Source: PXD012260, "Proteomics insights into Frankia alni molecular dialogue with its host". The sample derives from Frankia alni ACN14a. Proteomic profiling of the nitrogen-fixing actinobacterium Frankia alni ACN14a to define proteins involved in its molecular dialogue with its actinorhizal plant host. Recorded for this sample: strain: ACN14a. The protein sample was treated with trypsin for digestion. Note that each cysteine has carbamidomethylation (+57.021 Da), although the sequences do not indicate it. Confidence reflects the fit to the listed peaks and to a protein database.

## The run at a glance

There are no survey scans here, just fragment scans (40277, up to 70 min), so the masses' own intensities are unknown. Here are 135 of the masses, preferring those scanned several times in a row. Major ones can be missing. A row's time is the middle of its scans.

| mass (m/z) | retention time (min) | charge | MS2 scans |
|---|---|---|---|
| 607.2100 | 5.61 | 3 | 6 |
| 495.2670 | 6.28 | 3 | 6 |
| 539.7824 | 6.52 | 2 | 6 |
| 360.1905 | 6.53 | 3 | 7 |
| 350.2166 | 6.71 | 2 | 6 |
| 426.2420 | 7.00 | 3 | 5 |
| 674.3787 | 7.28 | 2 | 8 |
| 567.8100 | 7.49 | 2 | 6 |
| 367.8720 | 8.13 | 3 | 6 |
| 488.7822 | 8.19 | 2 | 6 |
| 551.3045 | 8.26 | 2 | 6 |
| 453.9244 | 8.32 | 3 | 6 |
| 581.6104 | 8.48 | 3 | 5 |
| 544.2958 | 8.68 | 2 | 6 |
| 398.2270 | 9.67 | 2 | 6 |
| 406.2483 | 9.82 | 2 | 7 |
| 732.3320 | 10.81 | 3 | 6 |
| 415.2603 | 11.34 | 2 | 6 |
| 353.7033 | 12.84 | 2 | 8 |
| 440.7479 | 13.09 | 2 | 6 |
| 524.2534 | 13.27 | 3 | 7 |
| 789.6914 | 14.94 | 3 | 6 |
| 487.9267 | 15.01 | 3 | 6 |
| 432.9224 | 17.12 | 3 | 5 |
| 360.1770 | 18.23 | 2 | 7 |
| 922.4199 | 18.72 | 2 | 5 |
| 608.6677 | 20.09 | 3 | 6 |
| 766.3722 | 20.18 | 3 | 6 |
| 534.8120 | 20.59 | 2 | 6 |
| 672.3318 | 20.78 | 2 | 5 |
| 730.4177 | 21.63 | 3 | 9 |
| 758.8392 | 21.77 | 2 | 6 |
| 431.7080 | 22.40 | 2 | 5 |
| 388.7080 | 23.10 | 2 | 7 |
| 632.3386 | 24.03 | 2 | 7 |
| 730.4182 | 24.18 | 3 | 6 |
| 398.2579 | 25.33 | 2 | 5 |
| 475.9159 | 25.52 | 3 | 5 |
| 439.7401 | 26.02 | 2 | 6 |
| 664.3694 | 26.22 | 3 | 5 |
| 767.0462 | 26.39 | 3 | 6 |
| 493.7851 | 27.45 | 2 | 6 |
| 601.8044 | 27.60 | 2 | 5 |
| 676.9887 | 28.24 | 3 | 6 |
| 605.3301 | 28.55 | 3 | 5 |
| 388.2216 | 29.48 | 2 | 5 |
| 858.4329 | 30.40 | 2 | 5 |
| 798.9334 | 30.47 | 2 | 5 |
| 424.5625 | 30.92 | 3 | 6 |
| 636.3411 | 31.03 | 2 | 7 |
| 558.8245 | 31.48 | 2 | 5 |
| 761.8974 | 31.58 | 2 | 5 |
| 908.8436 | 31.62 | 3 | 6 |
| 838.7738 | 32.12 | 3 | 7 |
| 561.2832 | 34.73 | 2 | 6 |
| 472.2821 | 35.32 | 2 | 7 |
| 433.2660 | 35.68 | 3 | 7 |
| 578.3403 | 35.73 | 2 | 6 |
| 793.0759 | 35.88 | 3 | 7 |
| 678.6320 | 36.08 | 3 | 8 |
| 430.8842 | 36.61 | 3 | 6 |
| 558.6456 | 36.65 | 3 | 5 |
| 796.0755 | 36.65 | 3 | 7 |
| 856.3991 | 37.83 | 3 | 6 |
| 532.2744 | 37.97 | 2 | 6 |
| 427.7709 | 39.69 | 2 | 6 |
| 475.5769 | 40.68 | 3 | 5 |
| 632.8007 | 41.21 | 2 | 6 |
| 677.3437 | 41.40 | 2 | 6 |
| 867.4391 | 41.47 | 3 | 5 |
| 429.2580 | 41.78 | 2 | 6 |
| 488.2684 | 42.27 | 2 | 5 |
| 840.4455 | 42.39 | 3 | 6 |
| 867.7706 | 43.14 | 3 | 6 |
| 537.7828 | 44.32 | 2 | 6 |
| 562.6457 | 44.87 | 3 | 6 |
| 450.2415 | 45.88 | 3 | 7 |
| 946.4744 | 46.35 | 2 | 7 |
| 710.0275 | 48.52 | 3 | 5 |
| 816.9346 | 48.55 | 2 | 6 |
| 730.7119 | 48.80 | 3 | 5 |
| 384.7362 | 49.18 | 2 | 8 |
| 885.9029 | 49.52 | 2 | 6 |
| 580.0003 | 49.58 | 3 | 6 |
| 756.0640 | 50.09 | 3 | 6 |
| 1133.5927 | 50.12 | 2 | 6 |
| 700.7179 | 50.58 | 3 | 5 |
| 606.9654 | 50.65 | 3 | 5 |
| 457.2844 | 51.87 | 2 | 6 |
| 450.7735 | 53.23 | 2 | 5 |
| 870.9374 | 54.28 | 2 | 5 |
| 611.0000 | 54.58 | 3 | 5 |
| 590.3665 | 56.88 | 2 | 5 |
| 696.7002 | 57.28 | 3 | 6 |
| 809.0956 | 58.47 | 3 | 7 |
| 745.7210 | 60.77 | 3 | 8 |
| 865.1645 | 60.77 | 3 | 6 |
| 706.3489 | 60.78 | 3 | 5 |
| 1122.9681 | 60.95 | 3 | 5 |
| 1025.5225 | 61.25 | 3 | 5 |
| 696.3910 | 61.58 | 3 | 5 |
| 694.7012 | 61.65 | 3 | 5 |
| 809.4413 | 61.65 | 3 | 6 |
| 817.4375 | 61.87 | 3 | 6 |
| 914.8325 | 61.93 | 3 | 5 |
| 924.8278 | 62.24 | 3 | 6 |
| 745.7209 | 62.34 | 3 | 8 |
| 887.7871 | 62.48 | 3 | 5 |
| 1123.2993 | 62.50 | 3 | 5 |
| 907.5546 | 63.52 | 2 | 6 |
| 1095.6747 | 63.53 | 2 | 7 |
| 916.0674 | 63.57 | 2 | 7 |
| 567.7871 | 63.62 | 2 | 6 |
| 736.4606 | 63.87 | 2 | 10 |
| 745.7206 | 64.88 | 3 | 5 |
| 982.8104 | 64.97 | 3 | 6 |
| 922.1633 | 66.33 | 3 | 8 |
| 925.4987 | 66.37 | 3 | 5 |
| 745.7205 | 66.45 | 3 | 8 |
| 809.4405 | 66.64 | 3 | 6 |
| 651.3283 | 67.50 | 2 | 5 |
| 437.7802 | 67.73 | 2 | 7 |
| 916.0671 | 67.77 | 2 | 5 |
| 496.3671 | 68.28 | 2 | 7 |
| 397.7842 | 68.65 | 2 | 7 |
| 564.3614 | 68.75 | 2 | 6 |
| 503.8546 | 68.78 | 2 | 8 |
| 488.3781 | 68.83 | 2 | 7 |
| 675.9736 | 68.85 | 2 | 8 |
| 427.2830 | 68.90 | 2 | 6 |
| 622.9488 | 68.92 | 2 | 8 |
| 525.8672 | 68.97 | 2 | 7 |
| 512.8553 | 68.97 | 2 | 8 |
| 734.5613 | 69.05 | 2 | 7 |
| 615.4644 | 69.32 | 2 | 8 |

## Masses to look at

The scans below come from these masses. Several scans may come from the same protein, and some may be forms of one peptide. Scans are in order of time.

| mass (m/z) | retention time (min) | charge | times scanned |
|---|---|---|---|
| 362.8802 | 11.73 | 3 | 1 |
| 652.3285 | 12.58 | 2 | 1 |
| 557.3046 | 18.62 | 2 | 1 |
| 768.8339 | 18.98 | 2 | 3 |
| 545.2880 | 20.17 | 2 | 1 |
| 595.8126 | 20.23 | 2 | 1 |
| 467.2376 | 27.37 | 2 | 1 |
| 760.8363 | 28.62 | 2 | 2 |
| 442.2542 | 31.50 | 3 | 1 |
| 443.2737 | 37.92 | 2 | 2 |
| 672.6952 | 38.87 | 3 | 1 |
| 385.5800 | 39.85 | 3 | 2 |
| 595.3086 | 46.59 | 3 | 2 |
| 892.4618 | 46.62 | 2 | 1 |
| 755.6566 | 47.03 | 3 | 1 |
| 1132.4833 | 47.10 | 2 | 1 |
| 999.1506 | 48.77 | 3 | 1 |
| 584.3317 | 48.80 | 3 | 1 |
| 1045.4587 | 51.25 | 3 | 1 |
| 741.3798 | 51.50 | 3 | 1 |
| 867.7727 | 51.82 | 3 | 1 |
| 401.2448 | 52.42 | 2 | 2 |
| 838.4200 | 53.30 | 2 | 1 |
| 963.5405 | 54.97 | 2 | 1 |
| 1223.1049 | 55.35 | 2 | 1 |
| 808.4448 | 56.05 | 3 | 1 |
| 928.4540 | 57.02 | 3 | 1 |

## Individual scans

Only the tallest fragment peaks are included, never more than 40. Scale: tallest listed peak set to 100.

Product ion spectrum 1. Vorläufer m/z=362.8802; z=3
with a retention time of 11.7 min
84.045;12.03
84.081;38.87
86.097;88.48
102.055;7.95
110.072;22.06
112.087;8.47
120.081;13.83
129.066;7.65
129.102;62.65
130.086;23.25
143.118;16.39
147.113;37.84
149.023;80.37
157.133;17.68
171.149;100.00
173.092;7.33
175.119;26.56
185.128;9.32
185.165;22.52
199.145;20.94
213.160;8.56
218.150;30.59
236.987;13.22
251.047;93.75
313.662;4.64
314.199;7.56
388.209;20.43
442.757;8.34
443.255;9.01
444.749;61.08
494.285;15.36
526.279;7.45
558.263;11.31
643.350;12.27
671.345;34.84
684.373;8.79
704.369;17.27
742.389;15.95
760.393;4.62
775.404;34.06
What each peak is:
* 147.113 = y1
* 218.150 = y2
* 704.369 = y6
* 775.404 = y7
* 388.209 = y7^2
* 444.749 = y8^2
* 494.285 = y9^2
* 199.145 = b2
* 129.102 = y1-H2O
* 130.086 = y1-NH3
* 171.149 = a2
* 157.133 = internal LA-CO
* 185.128 = internal LA
* 185.165 = internal VL-CO
* 213.160 = internal VL
* 84.045 = immonium E-H2O
* 84.081 = immonium K-NH3
* 86.097 = immonium L/I
* 102.055 = immonium E
* 112.087 = immonium R-NH3
Possible peptides:
1. VVLASRNEAK | very strong
Protein: dITP/XTP pyrophosphatase (FRAAL1502, Q0RQL6)

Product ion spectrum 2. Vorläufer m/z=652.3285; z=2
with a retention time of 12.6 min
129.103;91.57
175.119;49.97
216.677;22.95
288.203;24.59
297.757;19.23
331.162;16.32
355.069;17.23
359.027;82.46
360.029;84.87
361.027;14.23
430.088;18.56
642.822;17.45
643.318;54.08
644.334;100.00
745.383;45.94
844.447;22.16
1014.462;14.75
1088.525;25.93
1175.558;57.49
What each peak is:
* 175.119 = y1
* 644.334 = y6
* 745.383 = y7
* 844.447 = y8
* 1088.525 = y10
* 1175.558 = y11
* 331.162 = b3
* 643.318 = precursor-H2O^2
Possible peptides:
1. KSDEVTPAEATR | very strong
Protein: Uncharacterized protein (FRAAL0547, Q0RT79)

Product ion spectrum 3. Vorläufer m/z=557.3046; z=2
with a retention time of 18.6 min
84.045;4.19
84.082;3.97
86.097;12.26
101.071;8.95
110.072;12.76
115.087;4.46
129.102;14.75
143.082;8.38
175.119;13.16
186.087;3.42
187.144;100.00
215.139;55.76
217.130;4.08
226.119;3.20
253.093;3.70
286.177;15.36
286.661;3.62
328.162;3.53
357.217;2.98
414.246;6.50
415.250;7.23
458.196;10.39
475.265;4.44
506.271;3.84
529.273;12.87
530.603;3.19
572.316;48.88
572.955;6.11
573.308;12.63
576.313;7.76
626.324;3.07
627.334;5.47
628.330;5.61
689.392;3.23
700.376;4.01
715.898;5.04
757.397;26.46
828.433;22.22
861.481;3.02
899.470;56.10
What each peak is:
* 175.119 = y1
* 475.265 = y5
* 572.316 = y6
* 286.661 = y6^2
* 700.376 = y7
* 757.397 = y8
* 828.433 = y9
* 899.470 = y10
* 215.139 = b2
* 286.177 = b3
* 357.217 = b4
* 187.144 = a2
* 115.087 = internal AA-CO
* 143.082 = internal AA
* 186.087 = internal GQ
* 226.119 = internal QP
* 328.162 = internal AAGQ
* 84.045 = immonium Q-NH3
* 86.097 = immonium L/I
* 101.071 = immonium Q
Possible peptides:
1. TIAAGQPGSGVR | very strong
Protein: TRAP transporter solute receptor, TAXI family (FRAAL0756, Q0RSN3)

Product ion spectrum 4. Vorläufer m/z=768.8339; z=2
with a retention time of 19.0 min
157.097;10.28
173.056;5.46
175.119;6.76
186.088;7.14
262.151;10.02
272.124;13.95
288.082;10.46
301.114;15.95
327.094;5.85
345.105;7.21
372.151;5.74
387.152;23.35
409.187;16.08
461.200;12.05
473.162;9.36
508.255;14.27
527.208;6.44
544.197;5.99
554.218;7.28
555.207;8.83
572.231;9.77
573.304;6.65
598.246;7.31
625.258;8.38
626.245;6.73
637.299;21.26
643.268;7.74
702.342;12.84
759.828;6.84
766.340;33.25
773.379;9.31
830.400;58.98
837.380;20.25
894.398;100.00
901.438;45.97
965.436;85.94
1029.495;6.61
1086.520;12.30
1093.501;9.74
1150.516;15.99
What each peak is:
* 175.119 = y1
* 262.151 = y2
* 409.187 = y3
* 508.255 = y4
* 637.299 = y5
* 766.340 = y6
* 837.380 = y7
* 894.398 = y8
* 965.436 = y9
* 1093.501 = y10
* 1150.516 = y11
* 157.097 = b2
* 272.124 = b3
* 387.152 = b4
* 572.231 = b6
* 643.268 = b7
* 573.304 = y5-CH4SO
* 702.342 = y6-CH4SO
* 773.379 = y7-CH4SO
* 830.400 = y8-CH4SO
* 901.438 = y9-CH4SO
* 1029.495 = y10-CH4SO
* 1086.520 = y11-CH4SO
* 554.218 = b6-H2O
* 555.207 = b6-NH3
* 625.258 = b7-H2O
* 626.245 = b7-NH3
* 759.828 = precursor-H2O^2
* 173.056 = internal GD
* 186.088 = internal GQ
* 288.082 = internal GDD
* 301.114 = internal DGQ
* 345.105 = internal GDDG
* 372.151 = internal DGQA
Possible peptides:
1. VGDDGQAGAEEVM[+15.9949]SR | very strong
Protein: Glutamyl-tRNA(Gln) amidotransferase subunit A (gatA, Q0RDI2)

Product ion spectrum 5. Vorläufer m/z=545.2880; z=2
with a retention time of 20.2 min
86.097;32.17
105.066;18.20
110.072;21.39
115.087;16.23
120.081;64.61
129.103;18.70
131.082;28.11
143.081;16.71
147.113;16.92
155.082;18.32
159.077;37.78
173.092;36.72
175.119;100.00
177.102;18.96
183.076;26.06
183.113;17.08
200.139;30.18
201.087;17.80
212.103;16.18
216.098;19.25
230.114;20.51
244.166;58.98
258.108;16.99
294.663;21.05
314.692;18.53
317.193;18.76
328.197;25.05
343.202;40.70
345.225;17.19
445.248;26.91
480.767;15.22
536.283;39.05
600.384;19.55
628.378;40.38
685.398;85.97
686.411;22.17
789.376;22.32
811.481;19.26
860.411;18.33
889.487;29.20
What each peak is:
* 175.119 = y1
* 628.378 = y5
* 314.692 = y5^2
* 685.398 = y6
* 343.202 = y6^2
* 889.487 = y8
* 445.248 = y8^2
* 480.767 = y9^2
* 201.087 = b2
* 258.108 = b3
* 183.076 = b2-H2O
* 173.092 = a2
* 230.114 = a3
* 536.283 = precursor-H2O^2
* 155.082 = internal GP
* 120.081 = immonium F
Possible peptides:
1. EAGFGPEVKR | very strong
Protein: Glutamyl-tRNA(Gln) amidotransferase subunit A (gatA, Q0RDI2)

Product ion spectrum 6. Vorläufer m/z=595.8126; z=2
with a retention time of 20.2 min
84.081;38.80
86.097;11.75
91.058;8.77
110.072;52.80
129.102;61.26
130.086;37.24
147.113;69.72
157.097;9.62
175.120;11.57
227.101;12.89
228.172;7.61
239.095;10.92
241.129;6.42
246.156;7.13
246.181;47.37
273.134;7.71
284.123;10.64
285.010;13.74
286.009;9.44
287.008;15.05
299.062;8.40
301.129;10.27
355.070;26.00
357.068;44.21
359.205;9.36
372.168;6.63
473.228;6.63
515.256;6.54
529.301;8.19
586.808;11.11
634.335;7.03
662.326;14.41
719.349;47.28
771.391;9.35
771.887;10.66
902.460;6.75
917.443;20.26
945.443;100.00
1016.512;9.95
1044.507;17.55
What each peak is:
* 147.113 = y1
* 246.181 = y2
* 529.301 = y5
* 515.256 = b5
* 662.326 = b6
* 719.349 = b7
* 945.443 = b9
* 473.228 = b9^2
* 1044.507 = b10
* 129.102 = y1-H2O
* 130.086 = y1-NH3
* 228.172 = y2-H2O
* 241.129 = b2-NH3
* 359.205 = a3
* 634.335 = a6
* 917.443 = a9
* 1016.512 = a10
* 586.808 = precursor-H2O^2
* 227.101 = internal PE
* 284.123 = internal GPE
* 84.081 = immonium K-NH3
Possible peptides:
1. TREAGFGPEVK | very strong
Protein: Glutamyl-tRNA(Gln) amidotransferase subunit A (gatA, Q0RDI2)

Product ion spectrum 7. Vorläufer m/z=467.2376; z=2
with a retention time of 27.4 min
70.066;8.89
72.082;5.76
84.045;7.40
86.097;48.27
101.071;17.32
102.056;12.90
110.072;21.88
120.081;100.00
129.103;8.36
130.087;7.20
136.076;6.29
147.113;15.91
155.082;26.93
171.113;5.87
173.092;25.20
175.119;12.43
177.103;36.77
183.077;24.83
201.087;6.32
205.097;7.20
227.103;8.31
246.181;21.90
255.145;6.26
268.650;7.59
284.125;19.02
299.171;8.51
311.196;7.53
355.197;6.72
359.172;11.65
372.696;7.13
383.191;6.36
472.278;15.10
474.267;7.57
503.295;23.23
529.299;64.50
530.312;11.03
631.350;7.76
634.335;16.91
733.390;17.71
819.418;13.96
Compared with scan 5, this peptide measures about 156.10 Da lighter. Shared peaks include scan 5's b2. Moved by the same mass: scan 5's y5 to 472.278 (y4 here), y6 to 529.299 (y5 here), y8 to 733.390 (y7 here).
What each peak is:
* 147.113 = y1
* 246.181 = y2
* 472.278 = y4
* 529.299 = y5
* 733.390 = y7
* 201.087 = b2
* 129.103 = y1-H2O
* 130.087 = y1-NH3
* 183.077 = b2-H2O
* 102.056 = a1
* 173.092 = a2
* 155.082 = internal GP
* 177.103 = internal GF-CO
* 205.097 = internal GF
* 227.103 = internal PE
* 284.125 = internal GPE
* 359.172 = internal GFGP
* 383.191 = internal GPEV
* 70.066 = immonium P
* 72.082 = immonium V
* 84.045 = immonium E-H2O
* 120.081 = immonium F
Possible peptides:
1. EAGFGPEVK | very strong
Protein: Glutamyl-tRNA(Gln) amidotransferase subunit A (gatA, Q0RDI2)

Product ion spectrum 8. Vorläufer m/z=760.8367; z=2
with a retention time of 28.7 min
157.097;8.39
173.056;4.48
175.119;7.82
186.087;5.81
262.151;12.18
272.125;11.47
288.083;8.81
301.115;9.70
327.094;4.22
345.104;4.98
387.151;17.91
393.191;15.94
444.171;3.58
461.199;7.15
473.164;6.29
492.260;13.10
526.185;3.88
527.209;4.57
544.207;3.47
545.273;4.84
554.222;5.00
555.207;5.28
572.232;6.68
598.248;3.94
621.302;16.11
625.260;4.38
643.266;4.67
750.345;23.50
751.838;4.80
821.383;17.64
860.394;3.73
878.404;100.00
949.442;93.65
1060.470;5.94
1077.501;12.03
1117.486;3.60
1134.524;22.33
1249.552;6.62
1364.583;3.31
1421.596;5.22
Against scan 4, the neutral mass is about 15.99 Da lighter. Shared peaks include that scan's b2, b3, b4, b6, b7, y1 and y2. Moved by the same mass: that scan's y3 to 393.191, y4 to 492.260, y5 to 621.302, y6 to 750.345, y7 to 821.383.
What each peak is:
* 175.119 = y1
* 262.151 = y2
* 393.191 = y3
* 492.260 = y4
* 621.302 = y5
* 750.345 = y6
* 821.383 = y7
* 878.404 = y8
* 949.442 = y9
* 1077.501 = y10
* 1134.524 = y11
* 1249.552 = y12
* 1364.583 = y13
* 1421.596 = y14
* 157.097 = b2
* 272.125 = b3
* 387.151 = b4
* 444.171 = b5
* 572.232 = b6
* 643.266 = b7
* 860.394 = y8-H2O
* 1060.470 = y10-NH3
* 1117.486 = y11-NH3
* 554.222 = b6-H2O
* 555.207 = b6-NH3
* 625.260 = b7-H2O
* 751.838 = precursor-H2O^2
* 173.056 = internal GD
* 186.087 = internal GQ
* 288.083 = internal GDD
* 301.115 = internal DGQ
* 345.104 = internal GDDG
Possible peptides:
1. VGDDGQAGAEEVMSR | very strong
Protein: Glutamyl-tRNA(Gln) amidotransferase subunit A (gatA, Q0RDI2)

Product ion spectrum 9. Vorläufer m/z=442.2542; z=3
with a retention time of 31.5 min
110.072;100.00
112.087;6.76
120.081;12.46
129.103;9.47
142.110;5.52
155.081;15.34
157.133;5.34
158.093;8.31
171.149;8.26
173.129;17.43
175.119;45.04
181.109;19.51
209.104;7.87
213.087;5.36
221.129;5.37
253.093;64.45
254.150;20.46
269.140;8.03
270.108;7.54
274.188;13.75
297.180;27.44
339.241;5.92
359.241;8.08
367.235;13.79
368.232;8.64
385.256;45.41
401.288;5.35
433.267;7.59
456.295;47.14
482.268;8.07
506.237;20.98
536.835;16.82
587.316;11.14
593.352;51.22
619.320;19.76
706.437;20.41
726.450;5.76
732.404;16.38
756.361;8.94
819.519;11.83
What each peak is:
* 175.119 = y1
* 385.256 = y3
* 456.295 = y4
* 593.352 = y5
* 297.180 = y5^2
* 706.437 = y6
* 819.519 = y7
* 536.835 = y10^2
* 253.093 = b2
* 506.237 = b5
* 619.320 = b6
* 732.404 = b7
* 158.093 = y1-NH3
* 368.232 = y3-NH3
* 155.081 = internal PG
* 181.109 = internal HA-CO
* 209.104 = internal HA
* 213.087 = internal DP
* 254.150 = internal PGV
* 270.108 = internal DPG
* 367.235 = internal PGVL
* 110.072 = immonium H
* 112.087 = immonium R-NH3
Possible peptides:
1. HDPGVLLHAPLR | very strong
Protein: DUF302 domain-containing protein (FRAAL5000, Q0RFV0)

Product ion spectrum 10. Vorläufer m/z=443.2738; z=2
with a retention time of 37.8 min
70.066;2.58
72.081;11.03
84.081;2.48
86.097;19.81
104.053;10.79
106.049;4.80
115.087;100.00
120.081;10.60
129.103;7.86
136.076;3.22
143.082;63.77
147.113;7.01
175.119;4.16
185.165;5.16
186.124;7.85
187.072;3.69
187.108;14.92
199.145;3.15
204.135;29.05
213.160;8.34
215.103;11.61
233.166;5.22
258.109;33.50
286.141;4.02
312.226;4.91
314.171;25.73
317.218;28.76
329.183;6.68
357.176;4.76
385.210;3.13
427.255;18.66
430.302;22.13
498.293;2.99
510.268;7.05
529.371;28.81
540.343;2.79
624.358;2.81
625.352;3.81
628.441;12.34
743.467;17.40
What each peak is:
* 147.113 = y1
* 204.135 = y2
* 317.218 = y3
* 430.302 = y4
* 529.371 = y5
* 628.441 = y6
* 743.467 = y7
* 143.082 = b2
* 258.109 = b3
* 357.176 = b4
* 129.103 = y1-H2O
* 186.124 = y2-H2O
* 187.108 = y2-NH3
* 115.087 = a2
* 329.183 = a4
* 185.165 = internal VL-CO
* 187.072 = internal AD
* 199.145 = internal VV
* 213.160 = internal VL
* 215.103 = internal DV
* 286.141 = internal ADV
* 312.226 = internal VVL
* 314.171 = internal DVV
* 385.210 = internal ADVV
* 427.255 = internal DVVL
* 72.081 = immonium V
* 84.081 = immonium K-NH3
* 86.097 = immonium L/I
Possible peptides:
1. AADVVLLGK | very strong
Protein: Glutamyl-tRNA(Gln) amidotransferase subunit A (gatA, Q0RDI2)

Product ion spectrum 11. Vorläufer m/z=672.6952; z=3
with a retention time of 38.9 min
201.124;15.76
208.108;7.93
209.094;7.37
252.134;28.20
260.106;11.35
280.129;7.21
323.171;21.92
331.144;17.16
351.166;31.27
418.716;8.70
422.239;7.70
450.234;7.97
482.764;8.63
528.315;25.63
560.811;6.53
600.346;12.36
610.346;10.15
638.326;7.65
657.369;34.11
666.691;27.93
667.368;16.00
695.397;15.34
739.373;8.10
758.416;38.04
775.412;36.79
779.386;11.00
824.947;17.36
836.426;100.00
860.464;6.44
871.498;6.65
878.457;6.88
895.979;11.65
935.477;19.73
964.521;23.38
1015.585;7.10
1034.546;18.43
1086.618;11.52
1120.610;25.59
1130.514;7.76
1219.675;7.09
What each peak is:
* 638.326 = y6
* 739.373 = y7
* 836.426 = y8
* 418.716 = y8^2
* 964.521 = y9
* 482.764 = y9^2
* 1120.610 = y11
* 560.811 = y11^2
* 1219.675 = y12
* 610.346 = y12^2
* 695.397 = y14^2
* 775.412 = y15^2
* 824.947 = y16^2
* 860.464 = y17^2
* 895.979 = y18^2
* 208.108 = b2-H2O
* 209.094 = b2-NH3
* 280.129 = b3-NH3
* 351.166 = b4-NH3
* 450.234 = b5-NH3
* 779.386 = b8-H2O
* 878.457 = b9-H2O
* 935.477 = b10-H2O
* 1034.546 = b11-H2O
* 666.691 = precursor-H2O^3
* 260.106 = internal VC
* 331.144 = internal AVC
Possible peptides:
1. QPAAVCGLVGVKPTYGGVSR | very strong
Protein: Glutamyl-tRNA(Gln) amidotransferase subunit A (gatA, Q0RDI2)
Likely co-fragmented peptide: DLGTGKEQSMTITGGSALPR [z=3] - y6 600.346, y7 657.369, y8 758.416, y9 871.498

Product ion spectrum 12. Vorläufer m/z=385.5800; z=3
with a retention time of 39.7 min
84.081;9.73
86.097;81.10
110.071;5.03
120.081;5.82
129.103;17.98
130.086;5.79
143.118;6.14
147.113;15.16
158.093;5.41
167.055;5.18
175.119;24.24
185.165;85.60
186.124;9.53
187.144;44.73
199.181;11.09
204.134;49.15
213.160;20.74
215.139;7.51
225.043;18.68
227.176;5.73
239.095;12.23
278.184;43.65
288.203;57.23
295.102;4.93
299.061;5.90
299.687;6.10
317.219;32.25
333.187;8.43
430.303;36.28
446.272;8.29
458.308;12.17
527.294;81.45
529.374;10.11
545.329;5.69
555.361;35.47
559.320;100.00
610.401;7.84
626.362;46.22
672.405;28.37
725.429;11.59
Compared with scan 10, the neutral mass is about 269.19 Da heavier. Shared peaks include scan 10's y1, y2, y3, y4 and y5. Moved by the same mass: that scan's b3 to 527.294 (b5 here), b4 to 626.362 (b6 here).
What each peak is:
* 147.113 = y1
* 204.134 = y2
* 317.219 = y3
* 430.303 = y4
* 529.374 = y5
* 527.294 = b5
* 626.362 = b6
* 725.429 = b7
* 129.103 = y1-H2O
* 130.086 = y1-NH3
* 186.124 = y2-H2O
* 84.081 = immonium K-NH3
* 86.097 = immonium L/I
Possible peptides:
1. LRAADVVLLGK | very strong
Protein: Glutamyl-tRNA(Gln) amidotransferase subunit A (gatA, Q0RDI2)

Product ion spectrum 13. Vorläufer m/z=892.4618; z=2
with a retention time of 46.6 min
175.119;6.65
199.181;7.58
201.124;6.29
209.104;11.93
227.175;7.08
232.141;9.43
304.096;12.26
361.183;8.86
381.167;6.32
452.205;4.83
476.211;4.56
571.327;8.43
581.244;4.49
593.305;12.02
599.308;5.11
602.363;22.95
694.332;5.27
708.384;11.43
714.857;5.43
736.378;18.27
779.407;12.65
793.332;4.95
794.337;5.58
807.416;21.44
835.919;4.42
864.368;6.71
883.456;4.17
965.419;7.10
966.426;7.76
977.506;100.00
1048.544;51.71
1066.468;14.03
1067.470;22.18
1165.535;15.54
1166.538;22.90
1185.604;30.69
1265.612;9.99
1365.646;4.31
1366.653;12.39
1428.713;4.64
What each peak is:
* 175.119 = y1
* 232.141 = y2
* 602.363 = y6
* 977.506 = y9
* 1048.544 = y10
* 1185.604 = y11
* 593.305 = y11^2
* 1428.713 = y13
* 714.857 = y13^2
* 835.919 = y15^2
* 227.175 = b2
* 736.378 = b6
* 807.416 = b7
* 199.181 = a2
* 708.384 = a6
* 883.456 = precursor-H2O^2
* 201.124 = internal TV
* 209.104 = internal HA
* 381.167 = internal GWH
* 452.205 = internal GWHA
Possible peptides:
1. ILEGWHAPYDATVVGR | very strong
Protein: Glutamyl-tRNA(Gln) amidotransferase subunit A (gatA, Q0RDI2)
Likely co-fragmented peptide: GMDITVVTTATTDDEGR [z=2] - b3 304.096, y3 361.183, y4 476.211, y7 793.332, y8 864.368, y9 965.419, y10 1066.468, y11 1165.535, y13 1365.646

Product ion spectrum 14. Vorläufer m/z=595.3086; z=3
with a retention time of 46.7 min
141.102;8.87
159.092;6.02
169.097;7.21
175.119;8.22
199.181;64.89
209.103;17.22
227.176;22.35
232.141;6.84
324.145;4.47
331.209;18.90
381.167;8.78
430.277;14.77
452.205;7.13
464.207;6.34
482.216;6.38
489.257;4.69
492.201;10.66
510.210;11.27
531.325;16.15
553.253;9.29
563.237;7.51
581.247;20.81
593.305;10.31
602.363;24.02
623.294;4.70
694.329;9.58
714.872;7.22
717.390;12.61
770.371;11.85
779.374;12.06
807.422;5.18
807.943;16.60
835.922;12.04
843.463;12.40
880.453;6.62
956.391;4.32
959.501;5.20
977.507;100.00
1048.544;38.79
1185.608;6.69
The same neutral mass as scan 13, at another charge and at about the same time. The peaks in common include that scan's y1, y2, y6, y9, y10, y11, y11^2 and y15^2.
What each peak is:
* 175.119 = y1
* 232.141 = y2
* 331.209 = y3
* 430.277 = y4
* 531.325 = y5
* 602.363 = y6
* 717.390 = y7
* 880.453 = y8
* 977.507 = y9
* 489.257 = y9^2
* 1048.544 = y10
* 1185.608 = y11
* 593.305 = y11^2
* 779.374 = y14^2
* 835.922 = y15^2
* 227.176 = b2
* 807.422 = b7
* 959.501 = y9-H2O
* 770.371 = y14-H2O^2
* 199.181 = a2
* 141.102 = internal AP-CO
* 169.097 = internal AP
* 209.103 = internal HA
* 324.145 = internal WH
* 381.167 = internal GWH
* 452.205 = internal GWHA
* 510.210 = internal EGWH
* 159.092 = immonium W
Possible peptides:
1. ILEGWHAPYDATVVGR | very strong
Protein: Glutamyl-tRNA(Gln) amidotransferase subunit A (gatA, Q0RDI2)

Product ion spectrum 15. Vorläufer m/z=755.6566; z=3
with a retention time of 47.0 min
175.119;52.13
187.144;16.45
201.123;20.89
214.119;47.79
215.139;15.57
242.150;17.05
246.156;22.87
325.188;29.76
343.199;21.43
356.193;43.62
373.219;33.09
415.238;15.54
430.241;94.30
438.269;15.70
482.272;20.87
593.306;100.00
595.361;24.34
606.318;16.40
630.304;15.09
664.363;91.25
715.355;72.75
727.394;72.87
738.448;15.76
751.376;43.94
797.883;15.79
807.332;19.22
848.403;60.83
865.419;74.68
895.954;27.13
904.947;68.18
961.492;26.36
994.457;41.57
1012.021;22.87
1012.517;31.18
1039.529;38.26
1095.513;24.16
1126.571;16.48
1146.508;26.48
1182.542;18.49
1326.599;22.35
What each peak is:
* 175.119 = y1
* 373.219 = y3
* 430.241 = y4
* 593.306 = y5
* 751.376 = y7
* 865.419 = y8
* 994.457 = y9
* 1095.513 = y10
* 1182.542 = y11
* 1326.599 = y13
* 214.119 = b2
* 807.332 = b7
* 356.193 = y3-NH3
Possible peptides:
1. VNMDEFAMGSSTENSAYGPTR via the M+1 peak | very strong
Protein: Glutamyl-tRNA(Gln) amidotransferase subunit A (gatA, Q0RDI2)

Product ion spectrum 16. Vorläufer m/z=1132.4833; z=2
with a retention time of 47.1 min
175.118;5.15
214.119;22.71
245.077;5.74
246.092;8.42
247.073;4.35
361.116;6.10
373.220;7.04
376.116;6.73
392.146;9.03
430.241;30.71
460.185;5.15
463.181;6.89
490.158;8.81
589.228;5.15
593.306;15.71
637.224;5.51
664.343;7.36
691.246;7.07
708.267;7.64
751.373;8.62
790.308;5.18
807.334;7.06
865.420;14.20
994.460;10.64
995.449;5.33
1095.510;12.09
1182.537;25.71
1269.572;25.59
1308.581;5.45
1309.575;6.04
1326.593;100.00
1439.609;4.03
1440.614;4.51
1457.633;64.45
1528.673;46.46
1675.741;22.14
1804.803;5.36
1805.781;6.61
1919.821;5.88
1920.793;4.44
What each peak is:
* 175.118 = y1
* 373.220 = y3
* 430.241 = y4
* 593.306 = y5
* 664.343 = y6
* 751.373 = y7
* 865.420 = y8
* 994.460 = y9
* 1095.510 = y10
* 1182.537 = y11
* 1269.572 = y12
* 1326.593 = y13
* 1457.633 = y14
* 1528.673 = y15
* 1675.741 = y16
* 1919.821 = y18
* 214.119 = b2
* 460.185 = b4
* 589.228 = b5
* 807.334 = b7
* 1308.581 = y13-H2O
* 1309.575 = y13-NH3
* 1439.609 = y14-H2O
* 1440.614 = y14-NH3
* 790.308 = b7-NH3
* 245.077 = internal DE
* 246.092 = internal NM
* 247.073 = internal MD
* 361.116 = internal NMD
* 376.116 = internal MDE
* 392.146 = internal DEF
* 463.181 = internal DEFA
* 490.158 = internal NMDE
Possible peptides:
1. VNMDEFAMGSSTENSAYGPTR | very strong
Protein: Glutamyl-tRNA(Gln) amidotransferase subunit A (gatA, Q0RDI2)

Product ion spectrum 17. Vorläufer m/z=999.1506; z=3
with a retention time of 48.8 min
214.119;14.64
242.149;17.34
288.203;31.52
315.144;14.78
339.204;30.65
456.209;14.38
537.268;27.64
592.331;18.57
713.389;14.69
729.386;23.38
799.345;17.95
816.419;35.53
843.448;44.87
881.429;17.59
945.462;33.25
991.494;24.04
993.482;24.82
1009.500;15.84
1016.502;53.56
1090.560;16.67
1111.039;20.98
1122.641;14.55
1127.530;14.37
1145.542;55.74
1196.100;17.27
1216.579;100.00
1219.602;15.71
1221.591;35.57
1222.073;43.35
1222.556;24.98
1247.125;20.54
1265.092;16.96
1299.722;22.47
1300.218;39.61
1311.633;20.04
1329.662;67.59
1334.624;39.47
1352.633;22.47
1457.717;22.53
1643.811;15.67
What each peak is:
* 592.331 = y6
* 729.386 = y7
* 816.419 = y8
* 945.462 = y9
* 1016.502 = y10
* 1145.542 = y11
* 1216.579 = y12
* 1329.662 = y13
* 1457.717 = y14
* 1643.811 = y15
* 1265.092 = y23^2
* 339.204 = b3
* 881.429 = b8
* 1009.500 = b9
* 1352.633 = b12
* 1127.530 = y11-H2O
* 537.268 = b5-NH3
* 991.494 = b9-H2O
* 1090.560 = b10-H2O
* 1219.602 = b11-H2O
* 1334.624 = b12-H2O
* 993.482 = precursor-NH3^3
* 242.149 = internal LQ
* 315.144 = internal WQ
* 456.209 = internal PTEQ
Possible peptides:
1. QPLQSPTEQVEDWQLAEAESHTSSGLK | very strong
Protein: RNA polymerase sigma factor (FRAAL6010, Q0RD39)

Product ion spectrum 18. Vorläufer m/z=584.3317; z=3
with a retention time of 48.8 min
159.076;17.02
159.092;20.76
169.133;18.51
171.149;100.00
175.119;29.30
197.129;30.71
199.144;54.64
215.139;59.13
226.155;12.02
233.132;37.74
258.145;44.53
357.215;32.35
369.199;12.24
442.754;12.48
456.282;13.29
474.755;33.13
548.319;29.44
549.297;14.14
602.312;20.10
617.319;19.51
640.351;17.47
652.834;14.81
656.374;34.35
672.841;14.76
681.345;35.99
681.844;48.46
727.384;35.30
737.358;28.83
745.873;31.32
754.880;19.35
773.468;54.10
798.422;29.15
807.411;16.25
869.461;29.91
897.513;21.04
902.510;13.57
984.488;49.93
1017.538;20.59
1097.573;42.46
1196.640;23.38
What each peak is:
* 175.119 = y1
* 369.199 = y3
* 640.351 = y6
* 727.384 = y7
* 798.422 = y8
* 869.461 = y9
* 984.488 = y10
* 1097.573 = y11
* 1196.640 = y12
* 199.144 = b2
* 357.215 = b4
* 456.282 = b5
* 233.132 = y4-NH3^2
* 171.149 = a2
* 159.076 = internal TG
* 197.129 = internal TL-H2O
* 215.139 = internal TL
* 258.145 = internal VTG
Possible peptides:
1. VVTGVVVLDAASGTLHGR | very strong
Protein: dTTP/UTP pyrophosphatase (FRAAL3357, Q0RKF7)
Likely co-fragmented peptide: EIFGTWDEPKPYIR [z=3] - y4 548.319, y6 773.468, y7 902.510, y8 1017.538

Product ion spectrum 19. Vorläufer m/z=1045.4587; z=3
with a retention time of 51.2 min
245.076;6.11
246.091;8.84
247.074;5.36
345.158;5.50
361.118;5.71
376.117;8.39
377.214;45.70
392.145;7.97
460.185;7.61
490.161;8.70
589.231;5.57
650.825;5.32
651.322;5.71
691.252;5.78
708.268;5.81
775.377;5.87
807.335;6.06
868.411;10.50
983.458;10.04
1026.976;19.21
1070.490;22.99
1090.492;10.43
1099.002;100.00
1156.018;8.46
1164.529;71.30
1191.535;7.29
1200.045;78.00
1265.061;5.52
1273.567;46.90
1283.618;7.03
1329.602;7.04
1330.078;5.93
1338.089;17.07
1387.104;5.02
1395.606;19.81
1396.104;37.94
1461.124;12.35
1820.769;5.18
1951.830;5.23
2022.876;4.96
Against scan 16, the neutral mass is about 870.40 Da heavier. The peaks in common include scan 16's b4, b5 and b7.
What each peak is:
* 377.214 = y3
* 775.377 = y6
* 650.825 = y11^2
* 868.411 = y15^2
* 983.458 = y17^2
* 1026.976 = y18^2
* 1070.490 = y19^2
* 1099.002 = y20^2
* 1164.529 = y21^2
* 1200.045 = y22^2
* 1273.567 = y23^2
* 1338.089 = y24^2
* 1395.606 = y25^2
* 1461.124 = y26^2
* 345.158 = b3
* 460.185 = b4
* 589.231 = b5
* 807.335 = b7
* 1283.618 = y11-NH3
* 1090.492 = y20-NH3^2
* 1156.018 = y21-NH3^2
* 1191.535 = y22-NH3^2
* 1265.061 = y23-NH3^2
* 1329.602 = y24-NH3^2
* 1387.104 = y25-NH3^2
* 245.076 = internal DE
* 246.091 = internal NM
* 247.074 = internal MD
* 361.118 = internal NMD
* 376.117 = internal MDE
* 392.145 = internal DEF
* 490.161 = internal NMDE
* 651.322 = y11^2 isotope
* 1396.104 = y25^2 isotope
Possible peptides:
1. VNMDEFAMGSSTENSAYGPTRNPWDTTR | very strong
Protein: Glutamyl-tRNA(Gln) amidotransferase subunit A (gatA, Q0RDI2)

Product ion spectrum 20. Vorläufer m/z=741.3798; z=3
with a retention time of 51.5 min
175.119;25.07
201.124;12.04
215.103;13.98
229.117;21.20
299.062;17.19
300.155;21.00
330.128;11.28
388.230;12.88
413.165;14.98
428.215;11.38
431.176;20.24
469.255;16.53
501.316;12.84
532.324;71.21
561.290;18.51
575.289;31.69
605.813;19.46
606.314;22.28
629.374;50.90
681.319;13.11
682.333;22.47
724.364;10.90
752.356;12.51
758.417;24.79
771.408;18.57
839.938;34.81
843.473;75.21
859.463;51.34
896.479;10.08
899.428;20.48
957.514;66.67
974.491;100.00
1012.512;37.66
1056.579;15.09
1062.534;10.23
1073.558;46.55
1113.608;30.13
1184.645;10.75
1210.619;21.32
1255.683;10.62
What each peak is:
* 175.119 = y1
* 388.230 = y4
* 501.316 = y5
* 629.374 = y7
* 758.417 = y8
* 859.463 = y9
* 974.491 = y10
* 1073.558 = y11
* 1210.619 = y12
* 605.813 = y12^2
* 771.408 = y15^2
* 839.938 = y16^2
* 896.479 = y17^2
* 215.103 = b2
* 330.128 = b3
* 431.176 = b4
* 681.319 = b6
* 752.356 = b7
* 899.428 = b8
* 1012.512 = b9
* 575.289 = b10^2
* 682.333 = b12^2
* 413.165 = b4-H2O
* 724.364 = a7
* 469.255 = internal IHAF
* 606.314 = y12^2 isotope
Possible peptides:
1. VDDTIHAFLHVDTEGALAAAR | very strong
Protein: Glutamyl-tRNA(Gln) amidotransferase subunit A (gatA, Q0RDI2)

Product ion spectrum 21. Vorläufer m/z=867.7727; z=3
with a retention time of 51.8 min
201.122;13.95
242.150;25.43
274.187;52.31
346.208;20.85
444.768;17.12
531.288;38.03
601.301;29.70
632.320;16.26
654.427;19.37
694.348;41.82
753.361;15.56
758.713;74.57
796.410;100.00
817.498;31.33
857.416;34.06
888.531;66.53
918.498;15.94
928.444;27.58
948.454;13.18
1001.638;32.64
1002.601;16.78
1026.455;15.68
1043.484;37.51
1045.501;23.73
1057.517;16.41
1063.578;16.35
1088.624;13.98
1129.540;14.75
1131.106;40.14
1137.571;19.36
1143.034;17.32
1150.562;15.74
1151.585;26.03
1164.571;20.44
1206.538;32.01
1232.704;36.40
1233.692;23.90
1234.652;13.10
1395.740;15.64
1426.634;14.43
What each peak is:
* 346.208 = y3
* 531.288 = y5
* 694.348 = y6
* 857.416 = y7
* 928.444 = y8
* 1043.484 = y9
* 1206.538 = y10
* 1426.634 = y12
* 654.427 = b6
* 817.498 = b7
* 888.531 = b8
* 444.768 = b8^2
* 1232.704 = b12
* 1395.740 = b13
* 1026.455 = y9-NH3
* 201.122 = internal LS
Possible peptides:
1. RIILGTYALSSGYYDAYYGQAQK | very strong
Protein: Glutamyl-tRNA(Gln) amidotransferase subunit A (gatA, Q0RDI2)

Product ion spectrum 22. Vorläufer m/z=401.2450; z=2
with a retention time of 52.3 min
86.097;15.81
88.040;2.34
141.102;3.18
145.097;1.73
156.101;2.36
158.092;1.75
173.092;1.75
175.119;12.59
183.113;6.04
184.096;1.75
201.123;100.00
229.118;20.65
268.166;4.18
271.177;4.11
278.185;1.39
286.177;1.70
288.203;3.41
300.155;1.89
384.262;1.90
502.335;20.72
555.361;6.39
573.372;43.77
What each peak is:
* 175.119 = y1
* 288.203 = y2
* 502.335 = y4
* 573.372 = y5
* 229.118 = b2
* 300.155 = b3
* 158.092 = y1-NH3
* 271.177 = y2-NH3
* 384.262 = y3-NH3
* 555.361 = y5-H2O
* 278.185 = y5-H2O^2
* 88.040 = a1
* 201.123 = a2
* 145.097 = internal AT-CO
* 173.092 = internal AT
* 268.166 = internal LAT-H2O
* 286.177 = internal LAT
* 86.097 = immonium L/I
Possible peptides:
1. DLATLLR | strong
Protein: dITP/XTP pyrophosphatase (FRAAL1502, Q0RQL6)

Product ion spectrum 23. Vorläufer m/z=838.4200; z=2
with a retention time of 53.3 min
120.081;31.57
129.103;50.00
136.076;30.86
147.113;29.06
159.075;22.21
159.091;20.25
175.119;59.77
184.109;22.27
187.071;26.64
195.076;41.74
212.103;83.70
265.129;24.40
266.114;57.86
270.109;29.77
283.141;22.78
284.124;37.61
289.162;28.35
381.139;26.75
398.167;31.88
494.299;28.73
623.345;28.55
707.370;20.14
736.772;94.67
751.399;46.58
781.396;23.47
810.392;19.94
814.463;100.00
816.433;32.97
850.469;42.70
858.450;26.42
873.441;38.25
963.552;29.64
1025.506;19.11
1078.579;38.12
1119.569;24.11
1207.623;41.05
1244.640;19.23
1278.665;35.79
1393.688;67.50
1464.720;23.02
What each peak is:
* 147.113 = y1
* 494.299 = y4
* 623.345 = y5
* 751.399 = y6
* 850.469 = y7
* 963.552 = y8
* 1078.579 = y9
* 1207.623 = y10
* 1278.665 = y11
* 1393.688 = y12
* 1464.720 = y13
* 781.396 = y14^2
* 212.103 = b2
* 283.141 = b3
* 398.167 = b4
* 129.103 = y1-H2O
* 195.076 = b2-NH3
* 265.129 = b3-H2O
* 266.114 = b3-NH3
* 381.139 = b4-NH3
* 184.109 = a2
* 159.075 = internal AD-CO
* 187.071 = internal AD
* 284.124 = internal PAD
* 120.081 = immonium F
Possible peptides:
1. NPADAEDLVQETFVK | strong
Protein: RNA polymerase sigma factor (FRAAL6010, Q0RD39)

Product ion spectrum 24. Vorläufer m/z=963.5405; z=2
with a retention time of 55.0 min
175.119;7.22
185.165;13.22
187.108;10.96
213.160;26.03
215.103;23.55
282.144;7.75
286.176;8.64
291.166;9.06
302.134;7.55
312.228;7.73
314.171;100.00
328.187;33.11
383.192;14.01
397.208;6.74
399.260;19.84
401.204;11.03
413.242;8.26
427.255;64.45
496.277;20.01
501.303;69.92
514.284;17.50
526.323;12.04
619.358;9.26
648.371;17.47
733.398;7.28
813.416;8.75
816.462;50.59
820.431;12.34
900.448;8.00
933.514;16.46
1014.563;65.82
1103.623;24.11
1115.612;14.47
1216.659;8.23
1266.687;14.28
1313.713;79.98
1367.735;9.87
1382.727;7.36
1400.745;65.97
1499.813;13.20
What each peak is:
* 291.166 = y3
* 501.303 = y5
* 648.371 = y6
* 816.462 = y8
* 1014.563 = y10
* 1115.612 = y11
* 1216.659 = y12
* 1313.713 = y13
* 1400.745 = y14
* 1499.813 = y15
* 215.103 = b2
* 314.171 = b3
* 427.255 = b4
* 526.323 = b5
* 1382.727 = y14-H2O
* 187.108 = a2
* 286.176 = a3
* 399.260 = a4
* 185.165 = internal VL-CO
* 213.160 = internal VL
* 312.228 = internal VLV
* 328.187 = internal DVL
* 397.208 = internal PTTP
* 401.204 = internal TTPT
Possible peptides:
1. VDVLVSPTTPTPAFPLGSK | strong
Protein: Glutamyl-tRNA(Gln) amidotransferase subunit A (gatA, Q0RDI2)

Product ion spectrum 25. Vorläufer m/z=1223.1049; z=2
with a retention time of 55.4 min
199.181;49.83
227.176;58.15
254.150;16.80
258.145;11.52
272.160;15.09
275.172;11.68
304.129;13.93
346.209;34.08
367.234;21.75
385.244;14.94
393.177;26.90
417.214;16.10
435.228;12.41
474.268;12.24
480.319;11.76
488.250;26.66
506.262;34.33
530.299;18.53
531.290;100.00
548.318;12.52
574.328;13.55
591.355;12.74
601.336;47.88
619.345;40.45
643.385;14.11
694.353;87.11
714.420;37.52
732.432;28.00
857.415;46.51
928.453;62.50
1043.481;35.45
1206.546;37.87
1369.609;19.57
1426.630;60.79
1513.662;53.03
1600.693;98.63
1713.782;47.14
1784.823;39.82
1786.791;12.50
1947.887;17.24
Against scan 21, the neutral mass is about 156.10 Da lighter. The peaks in common include scan 21's y3, y5, y6, y7, y8, y9, y10 and y12. Shifted by that mass: scan 21's b8 to 732.432 (b7 here).
What each peak is:
* 275.172 = y2
* 346.209 = y3
* 474.268 = y4
* 531.290 = y5
* 694.353 = y6
* 857.415 = y7
* 928.453 = y8
* 1043.481 = y9
* 1206.546 = y10
* 1369.609 = y11
* 1426.630 = y12
* 1513.662 = y13
* 1600.693 = y14
* 1713.782 = y15
* 1784.823 = y16
* 1947.887 = y17
* 227.176 = b2
* 732.432 = b7
* 258.145 = y2-NH3
* 480.319 = b5-H2O
* 643.385 = b6-H2O
* 714.420 = b7-H2O
* 199.181 = a2
* 254.150 = internal LGT-H2O
* 272.160 = internal LGT
* 385.244 = internal ILGT
* 393.177 = internal GTYA
* 435.228 = internal LGTY
Possible peptides:
1. IILGTYALSSGYYDAYYGQAQK | very strong
Protein: Glutamyl-tRNA(Gln) amidotransferase subunit A (gatA, Q0RDI2)

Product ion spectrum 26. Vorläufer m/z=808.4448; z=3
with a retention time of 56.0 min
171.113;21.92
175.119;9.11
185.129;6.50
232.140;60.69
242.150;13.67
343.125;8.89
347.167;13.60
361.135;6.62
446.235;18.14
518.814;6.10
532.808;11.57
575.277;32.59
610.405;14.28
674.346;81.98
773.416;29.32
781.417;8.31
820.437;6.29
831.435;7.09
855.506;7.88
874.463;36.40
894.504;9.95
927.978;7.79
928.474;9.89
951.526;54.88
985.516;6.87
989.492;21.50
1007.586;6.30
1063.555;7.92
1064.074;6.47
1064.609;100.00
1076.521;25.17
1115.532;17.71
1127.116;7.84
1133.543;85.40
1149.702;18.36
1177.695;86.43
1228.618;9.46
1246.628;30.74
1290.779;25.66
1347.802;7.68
What each peak is:
* 175.119 = y1
* 232.140 = y2
* 347.167 = y3
* 446.235 = y4
* 575.277 = y5
* 674.346 = y6
* 773.416 = y7
* 874.463 = y8
* 989.492 = y9
* 1076.521 = y10
* 1133.543 = y11
* 1246.628 = y12
* 985.516 = y18^2
* 1127.116 = y21^2
* 171.113 = b2
* 242.150 = b3
* 610.405 = b6
* 951.526 = b9
* 1064.609 = b10
* 532.808 = b10^2
* 1177.695 = b11
* 1290.779 = b12
* 1347.802 = b13
* 1115.532 = y11-H2O
* 1228.618 = y12-H2O
* 1149.702 = a11
* 361.135 = internal GSDT
Possible peptides:
1. AVAVLRPEDLILGSDTVVEVDGR | very strong
Protein: dTTP/UTP pyrophosphatase (FRAAL3357, Q0RKF7)

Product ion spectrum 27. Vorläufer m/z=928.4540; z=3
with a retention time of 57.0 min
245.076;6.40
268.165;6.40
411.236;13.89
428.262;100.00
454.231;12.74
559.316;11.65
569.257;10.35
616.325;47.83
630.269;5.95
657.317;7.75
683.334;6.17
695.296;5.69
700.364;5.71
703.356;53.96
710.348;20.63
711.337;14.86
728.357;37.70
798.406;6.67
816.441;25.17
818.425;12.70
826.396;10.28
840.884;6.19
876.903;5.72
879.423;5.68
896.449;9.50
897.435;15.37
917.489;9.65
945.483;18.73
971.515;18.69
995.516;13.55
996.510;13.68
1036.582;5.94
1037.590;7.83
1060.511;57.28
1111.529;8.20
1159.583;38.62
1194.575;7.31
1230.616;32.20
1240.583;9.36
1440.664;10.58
What each peak is:
* 428.262 = y4
* 616.325 = y6
* 703.356 = y7
* 816.441 = y8
* 945.483 = y9
* 1060.511 = y10
* 1159.583 = y11
* 1230.616 = y12
* 728.357 = b8
* 896.449 = b10
* 995.516 = b11
* 1440.664 = b16
* 411.236 = y4-NH3
* 710.348 = b8-H2O
* 711.337 = b8-NH3
* 879.423 = b10-NH3
* 700.364 = a8
* 245.076 = internal DE
* 268.165 = internal GLP
* 454.231 = internal PAVAD
* 569.257 = internal PAVADD
Possible peptides:
1. AAADQTGLPAVADDSGLAVDELSGMPGVR | strong
Protein: dITP/XTP pyrophosphatase (FRAAL1502, Q0RQL6)

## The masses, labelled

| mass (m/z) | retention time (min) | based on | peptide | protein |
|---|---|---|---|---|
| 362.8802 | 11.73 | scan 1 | VVLASRNEAK | FRAAL1502 |
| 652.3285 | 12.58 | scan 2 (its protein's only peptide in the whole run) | KSDEVTPAEATR | Uncharacterized protein (Q0RT79) (rests on one peptide) |
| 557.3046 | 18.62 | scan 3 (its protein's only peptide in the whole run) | TIAAGQPGSGVR | TRAP transporter solute receptor, TAXI family (Q0RSN3) (rests on one peptide) |
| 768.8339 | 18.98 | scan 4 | VGDDGQAGAEEVM[+15.9949]SR | gatA |
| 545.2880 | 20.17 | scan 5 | EAGFGPEVKR | gatA |
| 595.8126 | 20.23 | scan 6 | TREAGFGPEVK | gatA |
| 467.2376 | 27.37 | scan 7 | EAGFGPEVK | gatA |
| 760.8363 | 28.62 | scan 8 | VGDDGQAGAEEVMSR | gatA |
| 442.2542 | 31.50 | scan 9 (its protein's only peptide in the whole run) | HDPGVLLHAPLR | DUF302 domain-containing protein (Q0RFV0) (rests on one peptide) |
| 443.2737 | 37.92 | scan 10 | AADVVLLGK | gatA |
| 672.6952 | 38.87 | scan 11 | QPAAVCGLVGVKPTYGGVSR | gatA |
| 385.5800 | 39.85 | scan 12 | LRAADVVLLGK | gatA |
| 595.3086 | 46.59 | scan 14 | ILEGWHAPYDATVVGR | gatA |
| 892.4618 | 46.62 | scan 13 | ILEGWHAPYDATVVGR | gatA |
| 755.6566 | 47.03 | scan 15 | VNMDEFAMGSSTENSAYGPTR via the M+1 peak | gatA |
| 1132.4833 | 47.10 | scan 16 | VNMDEFAMGSSTENSAYGPTR | gatA |
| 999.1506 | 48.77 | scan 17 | QPLQSPTEQVEDWQLAEAESHTSSGLK | RNA polymerase sigma factor (Q0RD39) |
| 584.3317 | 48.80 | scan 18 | VVTGVVVLDAASGTLHGR | dTTP/UTP pyrophosphatase (Q0RKF7) |
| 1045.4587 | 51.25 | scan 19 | VNMDEFAMGSSTENSAYGPTRNPWDTTR | gatA |
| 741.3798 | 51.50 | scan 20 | VDDTIHAFLHVDTEGALAAAR | gatA |
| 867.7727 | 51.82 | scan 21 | RIILGTYALSSGYYDAYYGQAQK | gatA |
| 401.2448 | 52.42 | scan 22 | DLATLLR | FRAAL1502 |
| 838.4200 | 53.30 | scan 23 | NPADAEDLVQETFVK | RNA polymerase sigma factor (Q0RD39) |
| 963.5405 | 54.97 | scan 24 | VDVLVSPTTPTPAFPLGSK | gatA |
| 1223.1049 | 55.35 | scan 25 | IILGTYALSSGYYDAYYGQAQK | gatA |
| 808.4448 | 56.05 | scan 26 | AVAVLRPEDLILGSDTVVEVDGR | dTTP/UTP pyrophosphatase (Q0RKF7) |
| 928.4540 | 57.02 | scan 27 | AAADQTGLPAVADDSGLAVDELSGMPGVR | FRAAL1502 |

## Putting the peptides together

- Scans 1, 22 and 27: 3 peptides of dITP/XTP pyrophosphatase (FRAAL1502, Q0RQL6). These scans cover residues 3-12, 55-83 and 191-197 of its 202 residues.
- Scans 4, 5, 6, 7, 8, 10, 11, 12, 13, 14, 15, 16, 19, 20, 21, 24 and 25: 14 peptides of Glutamyl-tRNA(Gln) amidotransferase subunit A (gatA, Q0RDI2). These scans cover residues 61-81, 120-174, 206-225, 359-408 and 424-442 of its 519 residues.
- Scans 17 and 23: 2 peptides of RNA polymerase sigma factor (FRAAL6010, Q0RD39). These scans cover residues 48-62 and 98-124 of its 215 residues.
- Scans 18 and 26: 2 peptides of dTTP/UTP pyrophosphatase (FRAAL3357, Q0RKF7). These scans cover residues 50-72 and 97-114 of its 194 residues.